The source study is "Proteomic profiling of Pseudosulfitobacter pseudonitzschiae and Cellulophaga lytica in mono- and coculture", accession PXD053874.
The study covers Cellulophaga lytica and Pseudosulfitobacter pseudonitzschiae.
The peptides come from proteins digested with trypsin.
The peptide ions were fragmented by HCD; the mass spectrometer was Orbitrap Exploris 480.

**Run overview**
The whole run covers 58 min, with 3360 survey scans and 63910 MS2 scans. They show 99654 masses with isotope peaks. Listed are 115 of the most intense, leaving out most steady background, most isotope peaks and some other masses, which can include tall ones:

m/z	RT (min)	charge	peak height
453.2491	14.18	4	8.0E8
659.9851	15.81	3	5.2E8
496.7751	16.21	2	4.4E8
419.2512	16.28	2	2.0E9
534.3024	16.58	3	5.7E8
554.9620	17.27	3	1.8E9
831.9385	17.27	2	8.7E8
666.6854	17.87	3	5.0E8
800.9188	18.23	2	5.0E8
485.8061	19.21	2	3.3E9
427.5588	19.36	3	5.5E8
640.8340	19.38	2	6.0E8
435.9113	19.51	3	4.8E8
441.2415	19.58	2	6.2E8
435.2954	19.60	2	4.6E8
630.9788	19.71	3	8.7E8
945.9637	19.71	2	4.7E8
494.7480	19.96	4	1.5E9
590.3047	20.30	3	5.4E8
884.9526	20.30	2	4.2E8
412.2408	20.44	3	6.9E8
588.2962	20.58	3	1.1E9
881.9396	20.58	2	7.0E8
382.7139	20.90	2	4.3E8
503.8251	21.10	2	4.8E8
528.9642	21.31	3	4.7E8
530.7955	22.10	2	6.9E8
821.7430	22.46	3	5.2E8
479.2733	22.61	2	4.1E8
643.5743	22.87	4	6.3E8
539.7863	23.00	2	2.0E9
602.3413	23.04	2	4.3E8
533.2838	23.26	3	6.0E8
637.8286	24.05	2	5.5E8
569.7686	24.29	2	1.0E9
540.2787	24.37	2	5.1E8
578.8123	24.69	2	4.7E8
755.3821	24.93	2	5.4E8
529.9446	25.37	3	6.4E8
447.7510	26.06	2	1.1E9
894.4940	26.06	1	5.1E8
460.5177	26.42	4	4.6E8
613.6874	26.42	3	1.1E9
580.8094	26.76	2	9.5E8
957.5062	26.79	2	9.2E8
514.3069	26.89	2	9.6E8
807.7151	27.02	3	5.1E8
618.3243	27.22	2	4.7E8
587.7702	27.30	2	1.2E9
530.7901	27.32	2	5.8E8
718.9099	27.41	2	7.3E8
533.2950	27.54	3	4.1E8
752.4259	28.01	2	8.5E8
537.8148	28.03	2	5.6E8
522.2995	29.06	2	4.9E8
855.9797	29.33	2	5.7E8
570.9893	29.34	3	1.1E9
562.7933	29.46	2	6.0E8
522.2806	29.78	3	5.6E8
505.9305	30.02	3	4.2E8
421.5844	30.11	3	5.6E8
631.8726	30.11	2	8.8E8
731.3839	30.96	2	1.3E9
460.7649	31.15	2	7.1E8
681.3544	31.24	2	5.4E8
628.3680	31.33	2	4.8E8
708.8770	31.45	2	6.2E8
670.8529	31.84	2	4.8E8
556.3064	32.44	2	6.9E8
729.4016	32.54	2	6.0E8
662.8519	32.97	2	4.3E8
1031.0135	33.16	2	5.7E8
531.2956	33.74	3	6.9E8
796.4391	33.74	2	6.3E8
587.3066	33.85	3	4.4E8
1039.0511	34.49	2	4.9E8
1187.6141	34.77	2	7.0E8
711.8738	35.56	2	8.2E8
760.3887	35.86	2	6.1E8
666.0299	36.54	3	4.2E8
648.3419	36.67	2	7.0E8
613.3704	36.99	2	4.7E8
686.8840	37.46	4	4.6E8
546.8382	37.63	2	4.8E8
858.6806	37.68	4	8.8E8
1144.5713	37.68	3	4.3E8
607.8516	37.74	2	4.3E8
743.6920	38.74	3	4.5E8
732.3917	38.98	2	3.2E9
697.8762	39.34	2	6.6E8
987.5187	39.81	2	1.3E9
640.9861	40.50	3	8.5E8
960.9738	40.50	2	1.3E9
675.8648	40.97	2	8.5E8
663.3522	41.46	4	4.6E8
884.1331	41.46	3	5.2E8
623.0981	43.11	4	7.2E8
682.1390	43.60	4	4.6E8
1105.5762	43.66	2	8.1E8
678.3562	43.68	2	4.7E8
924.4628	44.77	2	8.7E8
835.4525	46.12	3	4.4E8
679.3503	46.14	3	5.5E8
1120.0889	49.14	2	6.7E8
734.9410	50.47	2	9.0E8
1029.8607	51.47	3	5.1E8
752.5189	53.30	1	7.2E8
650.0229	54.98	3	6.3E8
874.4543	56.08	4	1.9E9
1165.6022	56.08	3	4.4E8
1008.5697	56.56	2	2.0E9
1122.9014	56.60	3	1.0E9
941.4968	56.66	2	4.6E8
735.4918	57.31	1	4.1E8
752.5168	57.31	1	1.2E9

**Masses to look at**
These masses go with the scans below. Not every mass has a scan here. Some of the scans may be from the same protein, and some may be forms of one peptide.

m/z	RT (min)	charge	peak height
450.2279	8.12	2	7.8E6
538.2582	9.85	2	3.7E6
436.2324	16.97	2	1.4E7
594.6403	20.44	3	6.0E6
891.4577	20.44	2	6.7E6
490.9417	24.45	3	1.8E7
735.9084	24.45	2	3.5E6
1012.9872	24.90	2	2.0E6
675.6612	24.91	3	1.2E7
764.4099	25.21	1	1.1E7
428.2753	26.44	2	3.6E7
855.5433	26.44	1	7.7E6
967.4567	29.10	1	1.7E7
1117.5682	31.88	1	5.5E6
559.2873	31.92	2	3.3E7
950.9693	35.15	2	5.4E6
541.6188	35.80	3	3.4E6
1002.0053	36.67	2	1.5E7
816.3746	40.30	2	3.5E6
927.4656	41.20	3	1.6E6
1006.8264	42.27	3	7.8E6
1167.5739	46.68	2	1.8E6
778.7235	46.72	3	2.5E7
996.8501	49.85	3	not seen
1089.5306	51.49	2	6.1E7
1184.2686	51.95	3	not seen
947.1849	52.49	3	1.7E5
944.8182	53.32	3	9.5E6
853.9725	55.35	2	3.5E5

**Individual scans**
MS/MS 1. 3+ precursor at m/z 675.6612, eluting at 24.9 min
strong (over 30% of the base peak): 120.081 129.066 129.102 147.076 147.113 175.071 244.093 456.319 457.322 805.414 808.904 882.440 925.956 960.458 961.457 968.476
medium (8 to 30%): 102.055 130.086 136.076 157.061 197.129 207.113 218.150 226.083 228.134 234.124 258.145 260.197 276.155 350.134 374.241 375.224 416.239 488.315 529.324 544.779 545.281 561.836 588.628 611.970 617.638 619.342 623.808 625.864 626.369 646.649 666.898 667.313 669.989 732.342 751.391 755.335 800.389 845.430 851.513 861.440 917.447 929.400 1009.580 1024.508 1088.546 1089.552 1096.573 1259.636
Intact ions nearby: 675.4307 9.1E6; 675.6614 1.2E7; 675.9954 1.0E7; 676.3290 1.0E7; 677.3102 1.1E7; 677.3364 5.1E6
Suggested sequence: SSSFDNKYKYGEMLVEK
Est. probability: 99%
Assignments:
y1-18: 129.102
y15^2: 925.956
a2: 147.076
y8: 968.476
y7: 805.414
b2: 175.071
y1: 147.113
y14^2: 882.440
y13^2: 808.904
y16-18^2: 960.458
imm F: 120.081
b3-18: 244.093
y2-18: 258.145
y2: 276.155
y15^3: 617.638
imm Y: 136.076
y12^2: 751.391
y1-17: 130.086
y16^3: 646.649
imm E: 102.055
y3: 375.224
y9: 1096.573
y10: 1259.636
b2-18: 157.061
b8: 929.400
p-17^3: 669.989
y15-17^2: 917.447
y14^3: 588.628
SFD internal: 350.134
y13-17^2: 800.389

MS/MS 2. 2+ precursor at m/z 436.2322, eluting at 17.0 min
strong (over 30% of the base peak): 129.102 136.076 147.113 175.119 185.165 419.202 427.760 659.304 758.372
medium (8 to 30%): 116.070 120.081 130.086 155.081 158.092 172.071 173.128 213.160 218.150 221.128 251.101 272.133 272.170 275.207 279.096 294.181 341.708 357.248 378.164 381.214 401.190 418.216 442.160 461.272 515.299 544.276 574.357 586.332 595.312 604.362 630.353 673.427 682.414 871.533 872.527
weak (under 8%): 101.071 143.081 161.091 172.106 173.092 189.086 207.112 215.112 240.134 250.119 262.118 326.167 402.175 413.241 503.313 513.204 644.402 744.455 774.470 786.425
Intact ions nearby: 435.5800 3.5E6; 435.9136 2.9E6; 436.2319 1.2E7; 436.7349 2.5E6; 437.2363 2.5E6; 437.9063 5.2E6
Suggested sequence: IVDYYAK
Est. probability: 99%
Assignments:
y5: 659.304
a2: 185.165
y6: 758.372
y1-18: 129.102
imm Y: 136.076
y1: 147.113
y2: 218.150
y3: 381.214
y4: 544.276
DYY internal: 442.160
DY internal: 279.096
b2: 213.160
VDY internal: 378.164
y1-17: 130.086
DY-28 internal: 251.101

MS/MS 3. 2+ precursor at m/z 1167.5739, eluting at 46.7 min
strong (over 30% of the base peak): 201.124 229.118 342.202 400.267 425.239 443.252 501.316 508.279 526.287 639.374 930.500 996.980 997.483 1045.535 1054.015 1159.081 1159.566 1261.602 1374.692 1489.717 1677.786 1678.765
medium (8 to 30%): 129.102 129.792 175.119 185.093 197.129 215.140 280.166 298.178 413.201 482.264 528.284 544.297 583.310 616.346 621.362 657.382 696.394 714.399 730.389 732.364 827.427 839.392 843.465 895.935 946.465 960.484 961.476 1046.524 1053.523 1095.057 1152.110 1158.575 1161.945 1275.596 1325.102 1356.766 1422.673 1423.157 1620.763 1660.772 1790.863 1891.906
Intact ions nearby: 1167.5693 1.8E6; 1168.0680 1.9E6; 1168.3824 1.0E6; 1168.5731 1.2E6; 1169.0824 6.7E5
Suggested sequence: DILTTLGMDLTDDSLNDTPKR
Est. probability: 90%
Assignments:
b5-18: 526.287
y15: 1677.786
y4: 501.316
y11: 1261.602
b2: 229.118
b3: 342.202
y13: 1489.717
p-17^2: 1159.081
y8: 930.500
y3: 400.267
y9: 1045.535
y12: 1374.692
b4-18: 425.239
y18^2 13C: 997.483
b4: 443.252
b6-18: 639.374
a2: 201.124
y18^2: 996.980
y1: 175.119
y17^2: 946.465
y16: 1790.863
y6: 730.389
y14: 1620.763
y19^2: 1053.523
LT internal: 215.140
b7: 714.399
y15^2: 839.392
y16^2: 895.935
b5: 544.297
b6: 657.382
y5: 616.346
p-18^2: 1158.575
b7-18: 696.394
y17: 1891.906
b8-18: 827.427
y7: 843.465
y15-17: 1660.772
b9: 960.484
LT-18 internal: 197.129

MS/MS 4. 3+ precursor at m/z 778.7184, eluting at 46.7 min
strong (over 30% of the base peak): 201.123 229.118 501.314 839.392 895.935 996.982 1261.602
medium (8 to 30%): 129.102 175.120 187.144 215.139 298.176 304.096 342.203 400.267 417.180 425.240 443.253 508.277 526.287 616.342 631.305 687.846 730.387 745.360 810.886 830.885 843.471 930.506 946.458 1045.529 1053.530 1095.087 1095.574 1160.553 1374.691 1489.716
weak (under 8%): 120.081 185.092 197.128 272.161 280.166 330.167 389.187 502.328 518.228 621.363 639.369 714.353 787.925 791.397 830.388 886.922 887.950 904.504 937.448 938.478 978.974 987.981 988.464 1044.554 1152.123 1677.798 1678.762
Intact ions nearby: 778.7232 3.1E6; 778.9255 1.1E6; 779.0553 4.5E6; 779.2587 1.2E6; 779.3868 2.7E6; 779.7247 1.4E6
Same neutral mass as scan 3, at another charge and at about the same time. Shared peaks include that scan's y11, y12, y13, y15^2, y16^2, y17^2, y18^2 and y19^2.
Suggested sequence: DILTTLGMDLTDDSLNDTPKR
Est. probability: 90%
Assignments:
a2: 201.123
y15^2: 839.392
b2: 229.118
y11: 1261.602
y16^2: 895.935
y18^2: 996.982
y4: 501.314
y10: 1160.553
y17^2: 946.458
y3: 400.267
y9: 1045.529
b3: 342.203
y8: 930.506
y6: 730.387
LT internal: 215.139
b5-18: 526.287
y19^2: 1053.530
y13^2: 745.360
GMD internal: 304.096
y14^2: 810.886
y11^2: 631.305
y13: 1489.716
LT-28 internal: 187.144
y12: 1374.691
y1: 175.120
LGMD internal: 417.180
b4: 443.253
y7: 843.471
y12^2: 687.846
y5: 616.342
y15-17^2: 830.885
b4-18: 425.240
y15-18^2: 830.388
LT-18 internal: 197.128
b6-18: 639.369
TLG internal: 272.161
y17-18^2: 937.448
y18-17^2: 988.464
DLT internal: 330.167
y16-18^2: 886.922
y18-18^2: 987.981

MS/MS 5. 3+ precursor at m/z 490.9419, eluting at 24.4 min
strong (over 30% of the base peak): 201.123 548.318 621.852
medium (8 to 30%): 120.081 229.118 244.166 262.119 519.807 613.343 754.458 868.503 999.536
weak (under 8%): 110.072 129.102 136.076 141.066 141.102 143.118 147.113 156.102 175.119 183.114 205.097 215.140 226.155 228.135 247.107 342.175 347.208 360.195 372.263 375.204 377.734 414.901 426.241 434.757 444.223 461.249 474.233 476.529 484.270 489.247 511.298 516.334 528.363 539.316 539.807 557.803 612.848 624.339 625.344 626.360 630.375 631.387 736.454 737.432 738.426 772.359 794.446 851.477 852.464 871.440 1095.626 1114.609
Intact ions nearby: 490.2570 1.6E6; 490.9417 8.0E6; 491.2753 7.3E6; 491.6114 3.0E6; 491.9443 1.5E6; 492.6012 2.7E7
Suggested sequence: DIFGGLNPERKPK
Est. probability: 99%
Assignments:
y11^2: 621.852
a2: 201.123
y10^2: 548.318
imm F: 120.081
y6: 754.458
b2: 229.118
y7: 868.503
y11-17^2: 613.343
y2: 244.166
y9^2: 519.807
FGG internal: 262.119
y10-17^2: 539.807
y11-18^2: 612.848
y1-18: 129.102
y7^2: 434.757
y4: 528.363
y10-18^2: 539.316
FG internal: 205.097
LN internal: 228.135
y6^2: 377.734
y6-17: 737.432
y6-18: 736.454
y9-17^2: 511.298
y2-18: 226.155
y7-17^2: 426.241
y7-17: 851.477
y1: 147.113
y11^3: 414.901
GGLN internal: 342.175
IFGG internal: 375.204
y3: 372.263
y10: 1095.626

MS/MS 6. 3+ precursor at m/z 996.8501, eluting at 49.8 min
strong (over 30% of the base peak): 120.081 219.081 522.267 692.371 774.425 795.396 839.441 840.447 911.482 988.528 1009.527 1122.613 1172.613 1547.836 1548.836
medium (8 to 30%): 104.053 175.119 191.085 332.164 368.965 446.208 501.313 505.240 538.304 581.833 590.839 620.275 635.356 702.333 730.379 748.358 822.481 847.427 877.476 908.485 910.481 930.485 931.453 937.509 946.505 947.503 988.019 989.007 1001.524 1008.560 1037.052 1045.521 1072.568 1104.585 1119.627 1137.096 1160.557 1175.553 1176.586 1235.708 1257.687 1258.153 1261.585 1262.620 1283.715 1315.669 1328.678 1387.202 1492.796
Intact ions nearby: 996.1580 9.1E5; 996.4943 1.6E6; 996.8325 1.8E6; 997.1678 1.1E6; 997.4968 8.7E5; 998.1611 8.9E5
Against scan 4, this peptide measures about 654.40 Da heavier. Recurring here: scan 4's y1, y4, y6, y8, y9, y10 and y11.
Suggested sequence: IQASVRDILTTLGMDLTDDSLNDTPKR
Est. probability: 85%
Alternative assignments: none of these (confidence 15%)
Assignments:
y11: 1261.585
y4: 501.313
y10: 1160.557
y1: 175.119
imm M: 104.053
y8: 930.485
b11-18^2: 590.839
y6: 730.379
y9: 1045.521

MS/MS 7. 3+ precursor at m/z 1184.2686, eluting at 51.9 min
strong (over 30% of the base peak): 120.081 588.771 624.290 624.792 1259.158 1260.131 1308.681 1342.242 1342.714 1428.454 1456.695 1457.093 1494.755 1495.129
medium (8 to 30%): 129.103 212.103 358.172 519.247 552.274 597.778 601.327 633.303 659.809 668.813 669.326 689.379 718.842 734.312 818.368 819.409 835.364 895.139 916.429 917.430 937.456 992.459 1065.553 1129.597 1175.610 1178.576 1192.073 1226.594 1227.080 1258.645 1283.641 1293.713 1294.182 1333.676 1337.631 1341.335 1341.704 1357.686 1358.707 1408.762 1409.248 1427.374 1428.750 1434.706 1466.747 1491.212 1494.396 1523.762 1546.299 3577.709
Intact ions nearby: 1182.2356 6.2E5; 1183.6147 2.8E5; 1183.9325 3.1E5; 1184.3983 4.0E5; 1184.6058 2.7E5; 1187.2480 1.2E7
Suggested sequence: unidentified

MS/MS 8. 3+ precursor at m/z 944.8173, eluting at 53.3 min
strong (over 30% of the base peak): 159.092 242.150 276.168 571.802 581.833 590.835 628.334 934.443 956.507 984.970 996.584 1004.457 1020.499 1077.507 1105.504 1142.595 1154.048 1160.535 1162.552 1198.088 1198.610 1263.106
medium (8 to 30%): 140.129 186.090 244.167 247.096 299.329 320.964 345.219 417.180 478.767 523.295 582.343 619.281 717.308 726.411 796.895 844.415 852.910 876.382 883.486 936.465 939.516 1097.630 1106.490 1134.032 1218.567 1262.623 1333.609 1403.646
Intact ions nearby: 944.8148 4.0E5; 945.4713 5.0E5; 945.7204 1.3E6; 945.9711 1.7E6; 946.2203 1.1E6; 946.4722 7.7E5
Relative to scan 6, this peptide measures about 156.10 Da lighter. Shifted by that mass: that scan's y4 to 345.219 (y3 here), y10 to 1004.457 (y9 here), y11 to 1105.504 (y10 here).
Suggested sequence: IQASVRDILTTLGMDLTDDSLNDTPK
Est. probability: 90%
Assignments:
y10: 1105.504
b2: 242.150
b11-18^2: 590.835
b9: 996.584
y9: 1004.457
y11: 1218.567
LGMD internal: 417.180
y12: 1333.609
b10: 1097.630
y3: 345.219
b8: 883.486
y2: 244.167
Another precursor seems to contribute: ANIKADITEWLEAGINATYSITDKNGIQENNDTR, 4+, precursor 945.47. Ions: y2 276.168, y5 619.281, b7 726.411, y7 876.382, b9 956.507, y10 1160.535, y12 1403.646

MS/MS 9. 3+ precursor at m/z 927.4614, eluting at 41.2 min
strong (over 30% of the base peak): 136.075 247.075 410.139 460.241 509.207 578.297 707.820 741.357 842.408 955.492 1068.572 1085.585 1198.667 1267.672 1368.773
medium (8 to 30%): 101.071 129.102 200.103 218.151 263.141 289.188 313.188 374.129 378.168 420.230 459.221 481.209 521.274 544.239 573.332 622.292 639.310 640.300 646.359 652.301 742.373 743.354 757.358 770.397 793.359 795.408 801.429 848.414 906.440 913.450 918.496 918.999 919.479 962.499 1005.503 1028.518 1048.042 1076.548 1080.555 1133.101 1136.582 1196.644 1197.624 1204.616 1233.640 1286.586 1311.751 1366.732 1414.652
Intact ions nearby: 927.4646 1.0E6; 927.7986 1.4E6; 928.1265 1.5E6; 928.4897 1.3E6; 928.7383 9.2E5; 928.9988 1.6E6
Suggested sequence: unidentified

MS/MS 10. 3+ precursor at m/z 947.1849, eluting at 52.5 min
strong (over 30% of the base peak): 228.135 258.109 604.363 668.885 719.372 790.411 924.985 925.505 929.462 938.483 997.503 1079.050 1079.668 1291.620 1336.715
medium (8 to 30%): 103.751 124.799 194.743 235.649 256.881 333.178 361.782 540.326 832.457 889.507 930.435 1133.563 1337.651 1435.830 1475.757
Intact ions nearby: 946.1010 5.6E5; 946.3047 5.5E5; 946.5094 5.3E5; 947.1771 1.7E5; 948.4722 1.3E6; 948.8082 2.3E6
Suggested sequence: LNIQIVRELQEVLGTEDVAC[+71.0371]VIDAK
Est. probability: 90%
Assignments:
b11^2: 668.885
y12: 1291.620
b10^2: 604.363
b2: 228.135
y6: 719.372
y7: 790.411
b9: 1079.668
QE internal: 258.109
b12: 1435.830
y3: 333.178
y10: 1133.563
b9^2: 540.326

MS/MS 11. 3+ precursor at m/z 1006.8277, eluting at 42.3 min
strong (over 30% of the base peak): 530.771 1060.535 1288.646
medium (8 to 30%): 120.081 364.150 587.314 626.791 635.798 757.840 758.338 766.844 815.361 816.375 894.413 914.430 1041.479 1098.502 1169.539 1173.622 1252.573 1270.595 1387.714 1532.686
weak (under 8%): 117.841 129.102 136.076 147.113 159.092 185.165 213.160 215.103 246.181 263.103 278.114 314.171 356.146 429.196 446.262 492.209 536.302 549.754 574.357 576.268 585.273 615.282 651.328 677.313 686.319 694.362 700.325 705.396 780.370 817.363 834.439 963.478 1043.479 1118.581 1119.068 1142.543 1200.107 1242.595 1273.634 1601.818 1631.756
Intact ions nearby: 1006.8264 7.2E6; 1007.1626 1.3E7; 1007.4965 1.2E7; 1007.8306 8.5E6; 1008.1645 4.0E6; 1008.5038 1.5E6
Suggested sequence: unassigned

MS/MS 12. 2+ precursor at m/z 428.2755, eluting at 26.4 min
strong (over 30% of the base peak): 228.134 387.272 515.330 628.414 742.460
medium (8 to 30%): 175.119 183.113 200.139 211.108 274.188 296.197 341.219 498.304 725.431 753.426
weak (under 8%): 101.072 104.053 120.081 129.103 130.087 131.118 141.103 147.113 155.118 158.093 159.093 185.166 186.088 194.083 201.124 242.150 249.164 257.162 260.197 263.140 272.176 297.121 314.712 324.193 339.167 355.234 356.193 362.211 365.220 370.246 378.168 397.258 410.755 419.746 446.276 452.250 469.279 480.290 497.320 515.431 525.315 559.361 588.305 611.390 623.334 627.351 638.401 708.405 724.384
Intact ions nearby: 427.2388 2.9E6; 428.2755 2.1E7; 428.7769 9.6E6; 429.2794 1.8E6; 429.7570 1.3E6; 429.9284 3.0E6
Suggested sequence: LNIQIVR
Est. probability: 99%
Assignments:
y5: 628.414
y4: 515.330
y6: 742.460
b2: 228.134
y3: 387.272
y1: 175.119
b2-17: 211.108
y6-17: 725.431
a2: 200.139
y2: 274.188
y4-17: 498.304
b3: 341.219
IQ internal: 242.150
y4-18: 497.320
b4-17: 452.250
b3-17: 324.193
y5^2: 314.712
y2-17: 257.162
y3-17: 370.246
IQI internal: 355.234
b4: 469.279
NIQ internal: 356.193
y5-17: 611.390
imm Q: 101.072
y1-17: 158.093

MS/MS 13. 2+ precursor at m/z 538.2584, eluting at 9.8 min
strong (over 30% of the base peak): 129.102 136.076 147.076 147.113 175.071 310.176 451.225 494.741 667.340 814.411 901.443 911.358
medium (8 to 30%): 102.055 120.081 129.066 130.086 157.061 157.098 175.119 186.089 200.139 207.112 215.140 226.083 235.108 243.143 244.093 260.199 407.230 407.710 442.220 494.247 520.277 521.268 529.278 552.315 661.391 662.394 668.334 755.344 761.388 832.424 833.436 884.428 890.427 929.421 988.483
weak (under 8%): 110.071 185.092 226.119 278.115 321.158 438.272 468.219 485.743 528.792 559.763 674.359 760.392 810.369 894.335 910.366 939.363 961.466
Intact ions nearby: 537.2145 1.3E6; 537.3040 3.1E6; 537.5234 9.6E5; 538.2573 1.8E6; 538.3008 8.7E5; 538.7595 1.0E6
Compared with scan 1, the neutral mass is about 949.46 Da lighter. The peaks in common include scan 1's b2 and y1. Shifted by that mass, divided by the ion's charge: scan 1's y10 to 310.176 (y2 here), y14^2 to 407.710 (y6^2 here), y15^2 to 451.225 (y7^2 here).
Suggested sequence: SSSFDNKYK
Est. probability: 99%
Assignments:
imm Y: 136.076
y7: 901.443
y1-18: 129.102
a2: 147.076
y5: 667.340
y8^2: 494.741
y6: 814.411
y1: 147.113
y2: 310.176
y7^2: 451.225
b2: 175.071
b3-18: 244.093
y4: 552.315
y1-17: 130.086
SF-28 internal: 207.112
y6^2: 407.710
imm F: 120.081
b2-18: 157.061
y8: 988.483
SF internal: 235.108
y7-18^2: 442.220
y3: 438.272

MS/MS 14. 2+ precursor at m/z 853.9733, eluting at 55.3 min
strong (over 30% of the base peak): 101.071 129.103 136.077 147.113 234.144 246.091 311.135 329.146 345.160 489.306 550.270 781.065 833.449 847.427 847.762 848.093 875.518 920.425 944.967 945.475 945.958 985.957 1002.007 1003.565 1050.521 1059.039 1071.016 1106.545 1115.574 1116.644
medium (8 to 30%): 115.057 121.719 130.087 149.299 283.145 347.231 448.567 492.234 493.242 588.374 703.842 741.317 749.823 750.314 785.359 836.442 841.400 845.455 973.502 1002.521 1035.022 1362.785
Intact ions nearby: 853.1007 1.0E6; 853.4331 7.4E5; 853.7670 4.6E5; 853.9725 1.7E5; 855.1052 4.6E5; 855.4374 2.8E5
Suggested sequence: MNVFVIGIGLIGGSMAK
Est. probability: 99%
Assignments:
y11: 1003.565
y9: 833.449
y12: 1116.644
y1-18: 129.103
b2: 246.091
b3: 345.160
y1: 147.113
y6: 550.270
y14: 1362.785
y1-17: 130.087
p-17^2: 845.455
y5: 493.242
b4: 492.234

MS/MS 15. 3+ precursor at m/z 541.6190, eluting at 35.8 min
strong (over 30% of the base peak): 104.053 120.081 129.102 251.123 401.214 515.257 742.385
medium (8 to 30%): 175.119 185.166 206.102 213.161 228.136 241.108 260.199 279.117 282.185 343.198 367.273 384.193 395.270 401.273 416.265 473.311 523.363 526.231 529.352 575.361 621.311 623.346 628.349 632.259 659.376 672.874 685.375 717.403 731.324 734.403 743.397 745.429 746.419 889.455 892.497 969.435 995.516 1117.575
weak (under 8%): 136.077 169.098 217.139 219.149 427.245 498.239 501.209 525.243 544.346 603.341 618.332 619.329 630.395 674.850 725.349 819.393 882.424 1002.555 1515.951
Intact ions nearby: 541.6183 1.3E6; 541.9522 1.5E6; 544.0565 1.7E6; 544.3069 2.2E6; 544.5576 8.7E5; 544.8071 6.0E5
Suggested sequence: MFVKDIFGGLNPER
Est. probability: 99%
Assignments:
y3: 401.214
imm F: 120.081
y4: 515.257
y7: 742.385
imm M: 104.053
a2: 251.123
b2: 279.117
y1: 175.119
y8: 889.455
b9: 995.516
b6: 734.403
y11^2: 623.346
y6: 685.375
b5: 621.311
y10: 1117.575
y12^2: 672.874
y5: 628.349
LN internal: 228.136
y13^2: 746.419
VKD internal: 343.198
y3-17: 384.193
y9: 1002.555
y7-17: 725.349
y4-17: 498.239
Another precursor seems to contribute: HFSEMVFDTIIQR, 3+, precursor 541.61. Ions: y3 416.265, y4 529.352, y5 630.395, b5 632.259, b6 731.324, y6 745.429, y7 892.497

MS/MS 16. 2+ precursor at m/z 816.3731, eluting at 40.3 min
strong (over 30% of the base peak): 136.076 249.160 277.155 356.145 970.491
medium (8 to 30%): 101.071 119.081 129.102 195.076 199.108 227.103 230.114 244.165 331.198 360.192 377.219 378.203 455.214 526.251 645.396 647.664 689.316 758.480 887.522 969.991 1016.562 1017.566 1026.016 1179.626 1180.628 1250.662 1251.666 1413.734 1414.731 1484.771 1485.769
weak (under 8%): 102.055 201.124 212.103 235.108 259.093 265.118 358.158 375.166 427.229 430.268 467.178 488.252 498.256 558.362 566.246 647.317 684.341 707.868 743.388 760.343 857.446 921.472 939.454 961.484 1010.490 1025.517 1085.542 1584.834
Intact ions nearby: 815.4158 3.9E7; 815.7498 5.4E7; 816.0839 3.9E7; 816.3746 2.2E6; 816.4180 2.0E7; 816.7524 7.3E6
Suggested sequence: DIFDMAGSGFESTVR
Est. probability: 60%
Alternative assignments: none of these (confidence 40%)
Assignments:
y9: 939.454
y10: 1010.490
imm E: 102.055
a2: 201.124
Another precursor seems to contribute: LYTQPEEVAYAYEELSKVSPK, 3+, precursor 815.42. Ions: y2 244.165, b2 277.155, y3 331.198, b3 378.203, y4 430.268, y5 558.362, y6 645.396, y7 758.480, y8 887.522, y9 1016.562, y10 1179.626, y11 1250.662, y12 1413.734, y13 1484.771

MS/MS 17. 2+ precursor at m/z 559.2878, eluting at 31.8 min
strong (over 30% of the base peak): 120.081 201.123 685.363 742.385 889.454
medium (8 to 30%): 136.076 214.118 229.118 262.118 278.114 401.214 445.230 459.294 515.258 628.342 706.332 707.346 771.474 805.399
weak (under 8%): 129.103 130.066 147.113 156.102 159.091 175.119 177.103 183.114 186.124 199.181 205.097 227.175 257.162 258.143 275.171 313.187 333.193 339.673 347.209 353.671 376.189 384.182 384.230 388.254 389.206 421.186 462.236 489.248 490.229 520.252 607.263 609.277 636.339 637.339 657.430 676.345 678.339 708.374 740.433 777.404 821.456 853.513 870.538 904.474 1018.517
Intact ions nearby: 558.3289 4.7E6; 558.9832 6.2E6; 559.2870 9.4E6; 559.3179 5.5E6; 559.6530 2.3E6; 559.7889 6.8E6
Compared with scan 5, this peptide measures about 353.24 Da lighter. Shared peaks include that scan's b2. Moved by the same mass, divided by the ion's charge: scan 5's y4 to 175.119 (y1 here), y6 to 401.214 (y3 here), y7 to 515.258 (y4 here), y10 to 742.385 (y7 here), y11^2 to 445.230 (y8^2 here).
Suggested sequence: DIFGGLNPER
Est. probability: 99%
Assignments:
y7: 742.385
a2: 201.123
y8: 889.454
imm F: 120.081
y6: 685.363
y3: 401.214
b2: 229.118
y4: 515.258
y8^2: 445.230
y5: 628.342
FGG internal: 262.118
FG internal: 205.097
y1: 175.119
a5: 462.236
FG-28 internal: 177.103
b5: 490.229
b3: 376.189

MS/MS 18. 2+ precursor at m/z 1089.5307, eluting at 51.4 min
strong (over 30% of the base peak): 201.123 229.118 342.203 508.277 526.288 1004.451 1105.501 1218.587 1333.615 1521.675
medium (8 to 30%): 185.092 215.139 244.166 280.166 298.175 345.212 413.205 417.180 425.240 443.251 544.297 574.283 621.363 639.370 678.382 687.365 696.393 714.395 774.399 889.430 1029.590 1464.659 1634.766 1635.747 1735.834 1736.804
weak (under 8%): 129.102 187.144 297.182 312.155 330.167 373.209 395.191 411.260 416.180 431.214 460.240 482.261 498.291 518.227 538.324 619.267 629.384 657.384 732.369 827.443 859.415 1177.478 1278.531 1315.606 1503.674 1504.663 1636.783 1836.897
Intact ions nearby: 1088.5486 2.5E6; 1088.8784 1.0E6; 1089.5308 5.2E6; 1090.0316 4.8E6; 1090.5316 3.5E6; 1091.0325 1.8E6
Compared with scan 3, the neutral mass is about 156.09 Da lighter. Recurring here: scan 3's b2, b3, b4, b5 and b6. Shifted by that mass: scan 3's y7 to 687.365 (y6 here), y8 to 774.399 (y7 here), y9 to 889.430 (y8 here), y11 to 1105.501 (y10 here), y12 to 1218.587 (y11 here).
Suggested sequence: DILTTLGMDLTDDSLNDTPK
Est. probability: 99%
Assignments:
y14: 1521.675
b5-18: 526.288
b2: 229.118
y10: 1105.501
y12: 1333.615
b3: 342.203
a2: 201.123
y11: 1218.587
y9: 1004.451
b4-18: 425.240
y7: 774.399
y13: 1464.659
y15: 1634.766
y2: 244.166
b4: 443.251
b6-18: 639.370
y5: 574.283
y8: 889.430
b7-18: 696.393
y3: 345.212
LT internal: 215.139
b5: 544.297
LGMD internal: 417.180
y6: 687.365
y4: 460.240
y14-18: 1503.674
b6: 657.384
LT-28 internal: 187.144
DLT-18 internal: 312.155
y1-18: 129.102
y12-18: 1315.606
a6: 629.384
DLT internal: 330.167
TTLG internal: 373.209

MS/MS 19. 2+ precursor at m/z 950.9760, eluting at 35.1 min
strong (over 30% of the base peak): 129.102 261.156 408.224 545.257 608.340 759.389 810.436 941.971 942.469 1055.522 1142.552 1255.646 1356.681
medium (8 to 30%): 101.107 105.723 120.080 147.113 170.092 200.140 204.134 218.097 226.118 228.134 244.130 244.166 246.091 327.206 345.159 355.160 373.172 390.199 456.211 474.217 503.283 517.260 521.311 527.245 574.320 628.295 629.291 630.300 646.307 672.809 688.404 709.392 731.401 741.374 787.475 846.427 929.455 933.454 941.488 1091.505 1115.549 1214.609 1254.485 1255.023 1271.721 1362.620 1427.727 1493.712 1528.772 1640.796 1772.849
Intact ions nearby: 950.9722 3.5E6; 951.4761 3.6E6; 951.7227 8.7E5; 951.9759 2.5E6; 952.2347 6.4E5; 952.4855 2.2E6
Suggested sequence: QPFRPNDTVEIEGDVGK
Est. probability: 35%
Alternative assignments: KEENIVSTFFDSLQDK at M+1 (confidence 5%); none of these (confidence 60%)
Assignments, assuming the first:
p-17^2: 942.469
p-18^2: 941.971
y1-18: 129.102
b9: 1055.522
b5-18: 608.340
y14: 1528.772
y1: 147.113
y2: 204.134
PNDTV internal: 527.245
y8: 846.427
b2: 226.118
imm F: 120.080
y16: 1772.849
y12-18^2: 629.291
imm K: 101.107

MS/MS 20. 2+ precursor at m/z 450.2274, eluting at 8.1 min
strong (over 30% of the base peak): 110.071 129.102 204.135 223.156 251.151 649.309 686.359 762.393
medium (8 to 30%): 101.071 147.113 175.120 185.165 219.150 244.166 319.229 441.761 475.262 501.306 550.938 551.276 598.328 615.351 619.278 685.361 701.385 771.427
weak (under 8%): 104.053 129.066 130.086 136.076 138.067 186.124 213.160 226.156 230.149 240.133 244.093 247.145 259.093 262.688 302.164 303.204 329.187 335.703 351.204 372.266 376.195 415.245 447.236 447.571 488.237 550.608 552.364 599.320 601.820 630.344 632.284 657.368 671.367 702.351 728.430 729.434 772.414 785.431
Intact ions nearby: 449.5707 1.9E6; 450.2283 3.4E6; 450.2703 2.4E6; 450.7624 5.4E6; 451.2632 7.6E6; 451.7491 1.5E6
Suggested sequence: HLC[+71.0371]VNSR
Est. probability: 90%
Assignments:
y5: 649.309
y6: 762.393
imm H: 110.071
a2: 223.156
b2: 251.151
y1: 175.120
y4: 475.262
y5-17: 632.284
y3: 376.195
Another precursor seems to contribute: TKEEMINEKPK, 3+, precursor 449.57. Ions: y1 147.113, b2 230.149, y2 244.166, b4 488.237, y4 501.306, y5 615.351, b5 619.278, y6 728.430

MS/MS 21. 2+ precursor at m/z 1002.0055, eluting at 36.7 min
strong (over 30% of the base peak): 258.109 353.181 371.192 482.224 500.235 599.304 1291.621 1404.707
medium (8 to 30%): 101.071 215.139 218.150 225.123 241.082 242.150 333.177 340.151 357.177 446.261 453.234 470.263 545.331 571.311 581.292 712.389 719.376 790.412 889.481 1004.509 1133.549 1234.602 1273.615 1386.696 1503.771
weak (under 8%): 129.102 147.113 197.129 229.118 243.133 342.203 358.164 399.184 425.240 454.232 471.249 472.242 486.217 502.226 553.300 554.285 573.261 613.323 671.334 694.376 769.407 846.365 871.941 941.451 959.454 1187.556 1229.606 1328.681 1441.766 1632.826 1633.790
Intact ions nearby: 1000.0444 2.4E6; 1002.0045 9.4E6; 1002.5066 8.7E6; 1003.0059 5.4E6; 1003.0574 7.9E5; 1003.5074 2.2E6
Compared with scan 10, this peptide measures about 836.54 Da lighter. The peaks in common include that scan's y3, y6, y7, y10 and y12. Moved by the same mass: scan 10's b9 to 243.133 (b2 here), b12 to 599.304 (b5 here).
Suggested sequence: ELQEVLGTEDVAC[+71.0371]VIDAK
Est. probability: 90%
Assignments:
y12: 1291.621
y13: 1404.707
b4: 500.235
b3-18: 353.181
b4-18: 482.224
b5: 599.304
QE internal: 258.109
b3: 371.192
y6: 719.376
y7: 790.412
y11: 1234.602
y4: 446.261
y3: 333.177
QEV internal: 357.177
y10: 1133.549
imm Q: 101.071
b5-18: 581.292
y5: 545.331
y9: 1004.509
y14: 1503.771
a5: 571.311
y8: 889.481
y2: 218.150
b6: 712.389
y12-18: 1273.615
a2: 215.139
LQEV internal: 470.263
y13-18: 1386.696
b2-18: 225.123
LQ internal: 242.150
b2: 243.133
y15: 1632.826
EV internal: 229.118
y1: 147.113
b6-18: 694.376
a4: 472.242
EVL internal: 342.203
y1-18: 129.102
b7: 769.407
y16-18^2: 871.941

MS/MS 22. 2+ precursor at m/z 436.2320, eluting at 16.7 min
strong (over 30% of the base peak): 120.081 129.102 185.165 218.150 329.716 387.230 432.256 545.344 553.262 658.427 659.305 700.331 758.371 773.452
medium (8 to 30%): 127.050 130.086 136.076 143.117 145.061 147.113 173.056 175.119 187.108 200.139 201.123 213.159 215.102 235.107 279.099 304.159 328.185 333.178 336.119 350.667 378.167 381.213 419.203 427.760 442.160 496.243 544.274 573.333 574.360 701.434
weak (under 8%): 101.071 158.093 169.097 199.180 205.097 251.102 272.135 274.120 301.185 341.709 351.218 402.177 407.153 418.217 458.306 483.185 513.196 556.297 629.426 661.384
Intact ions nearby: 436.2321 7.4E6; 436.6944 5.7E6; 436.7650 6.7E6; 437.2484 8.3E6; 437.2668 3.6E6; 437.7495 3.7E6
The same precursor as scan 2 and at about the same time. Shared peaks include that scan's b2, y1, y2, y3, y4, y5 and y6.
Suggested sequence: IVDYYAK
Est. probability: 99%
Assignments:
y5: 659.305
a2: 185.165
y2: 218.150
y6: 758.371
y1-18: 129.102
imm Y: 136.076
y1: 147.113
y4: 544.274
y3: 381.213
DYY internal: 442.160
b3: 328.185
VDY internal: 378.167
y1-17: 130.086
y2-18: 200.139
b2: 213.159
y2-17: 201.123
DYYA internal: 513.196
Another precursor seems to contribute: GDFGYDAK, 2+, precursor 436.69. Ions: b2 173.056, y3 333.178, y4 496.243, y5 553.262, y6 700.331

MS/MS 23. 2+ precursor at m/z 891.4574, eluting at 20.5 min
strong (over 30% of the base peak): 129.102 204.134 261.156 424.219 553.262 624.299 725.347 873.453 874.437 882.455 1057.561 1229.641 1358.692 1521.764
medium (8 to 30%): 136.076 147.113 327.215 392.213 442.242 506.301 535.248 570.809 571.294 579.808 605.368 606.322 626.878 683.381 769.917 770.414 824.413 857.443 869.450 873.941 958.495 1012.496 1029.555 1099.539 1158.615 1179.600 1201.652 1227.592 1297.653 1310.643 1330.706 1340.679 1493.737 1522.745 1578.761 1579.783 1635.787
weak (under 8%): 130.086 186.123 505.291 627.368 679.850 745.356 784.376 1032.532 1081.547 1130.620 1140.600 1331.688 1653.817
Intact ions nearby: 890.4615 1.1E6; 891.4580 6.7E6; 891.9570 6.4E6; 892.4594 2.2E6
Suggested sequence: GIRDIQSSTVTAEYGGK
Est. probability: 99%
Assignments:
b13: 1358.692
y4: 424.219
y3: 261.156
p-18^2: 882.455
b10: 1057.561
y7: 725.347
y5: 553.262
y2: 204.134
y1-18: 129.102
b14: 1521.764
b12: 1229.641
y6: 624.299
b11: 1158.615
y1: 147.113
b15: 1578.761
imm Y: 136.076
b7: 770.414
b11-18^2: 570.809
b9: 958.495
b6: 683.381
b8: 857.443
b12-18^2: 606.322
b4: 442.242
y11: 1099.539
b11^2: 579.808
b16: 1635.787
y8: 824.413
y5-18: 535.248
y10: 1012.496
a12: 1201.652
b11-17^2: 571.294
b3: 327.215
y13: 1340.679
y12: 1227.592
b13^2: 679.850
y1-17: 130.086
b11-18: 1140.600
y2-18: 186.123
a11: 1130.620

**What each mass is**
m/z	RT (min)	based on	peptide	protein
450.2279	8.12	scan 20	HLC[+71.0371]VNSR	folE
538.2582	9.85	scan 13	SSSFDNKYK	folE
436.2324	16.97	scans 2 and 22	IVDYYAK	folE
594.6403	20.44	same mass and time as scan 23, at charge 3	GIRDIQSSTVTAEYGGK	folE
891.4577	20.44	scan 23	GIRDIQSSTVTAEYGGK	folE
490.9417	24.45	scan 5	DIFGGLNPERKPK	folE
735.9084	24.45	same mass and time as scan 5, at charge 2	DIFGGLNPERKPK	folE
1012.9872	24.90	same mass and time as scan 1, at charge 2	SSSFDNKYKYGEMLVEK	folE
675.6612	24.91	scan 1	SSSFDNKYKYGEMLVEK	folE
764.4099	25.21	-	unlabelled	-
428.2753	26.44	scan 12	LNIQIVR	folE
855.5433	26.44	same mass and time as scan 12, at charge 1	LNIQIVR	folE
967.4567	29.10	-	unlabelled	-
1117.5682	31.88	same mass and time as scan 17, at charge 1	DIFGGLNPER	folE
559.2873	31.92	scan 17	DIFGGLNPER	folE
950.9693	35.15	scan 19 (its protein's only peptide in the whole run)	QPFRPNDTVEIEGDVGK (only a guess)	Small-conductance mechanosensitive channel (A0A9Q2RT51), if the peptide is right (rests on one peptide)
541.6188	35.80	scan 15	MFVKDIFGGLNPER	folE
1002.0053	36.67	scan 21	ELQEVLGTEDVAC[+71.0371]VIDAK	folE
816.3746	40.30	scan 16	DIFDMAGSGFESTVR (uncertain)	Prephenate dehydrogenase (F0RDP6), if the peptide is right
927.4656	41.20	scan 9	unlabelled	-
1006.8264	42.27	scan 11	unlabelled	-
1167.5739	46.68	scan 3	DILTTLGMDLTDDSLNDTPKR	folE
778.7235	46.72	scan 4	DILTTLGMDLTDDSLNDTPKR	folE
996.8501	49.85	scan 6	IQASVRDILTTLGMDLTDDSLNDTPKR	folE
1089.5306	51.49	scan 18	DILTTLGMDLTDDSLNDTPK	folE
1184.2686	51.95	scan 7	unlabelled	-
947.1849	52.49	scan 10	LNIQIVRELQEVLGTEDVAC[+71.0371]VIDAK	folE
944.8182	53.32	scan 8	IQASVRDILTTLGMDLTDDSLNDTPK	folE
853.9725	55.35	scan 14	MNVFVIGIGLIGGSMAK	Prephenate dehydrogenase (F0RDP6)

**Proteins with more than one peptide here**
- Scans 1, 2, 3, 4, 5, 6, 8, 10, 12, 13, 15, 17, 18, 20, 21, 22 and 23: 15 peptides of GTP cyclohydrolase 1 (folE, F0RGD1). These scans cover residues 43-69, 73-106, 144-150 and 158-206 of its 226 residues.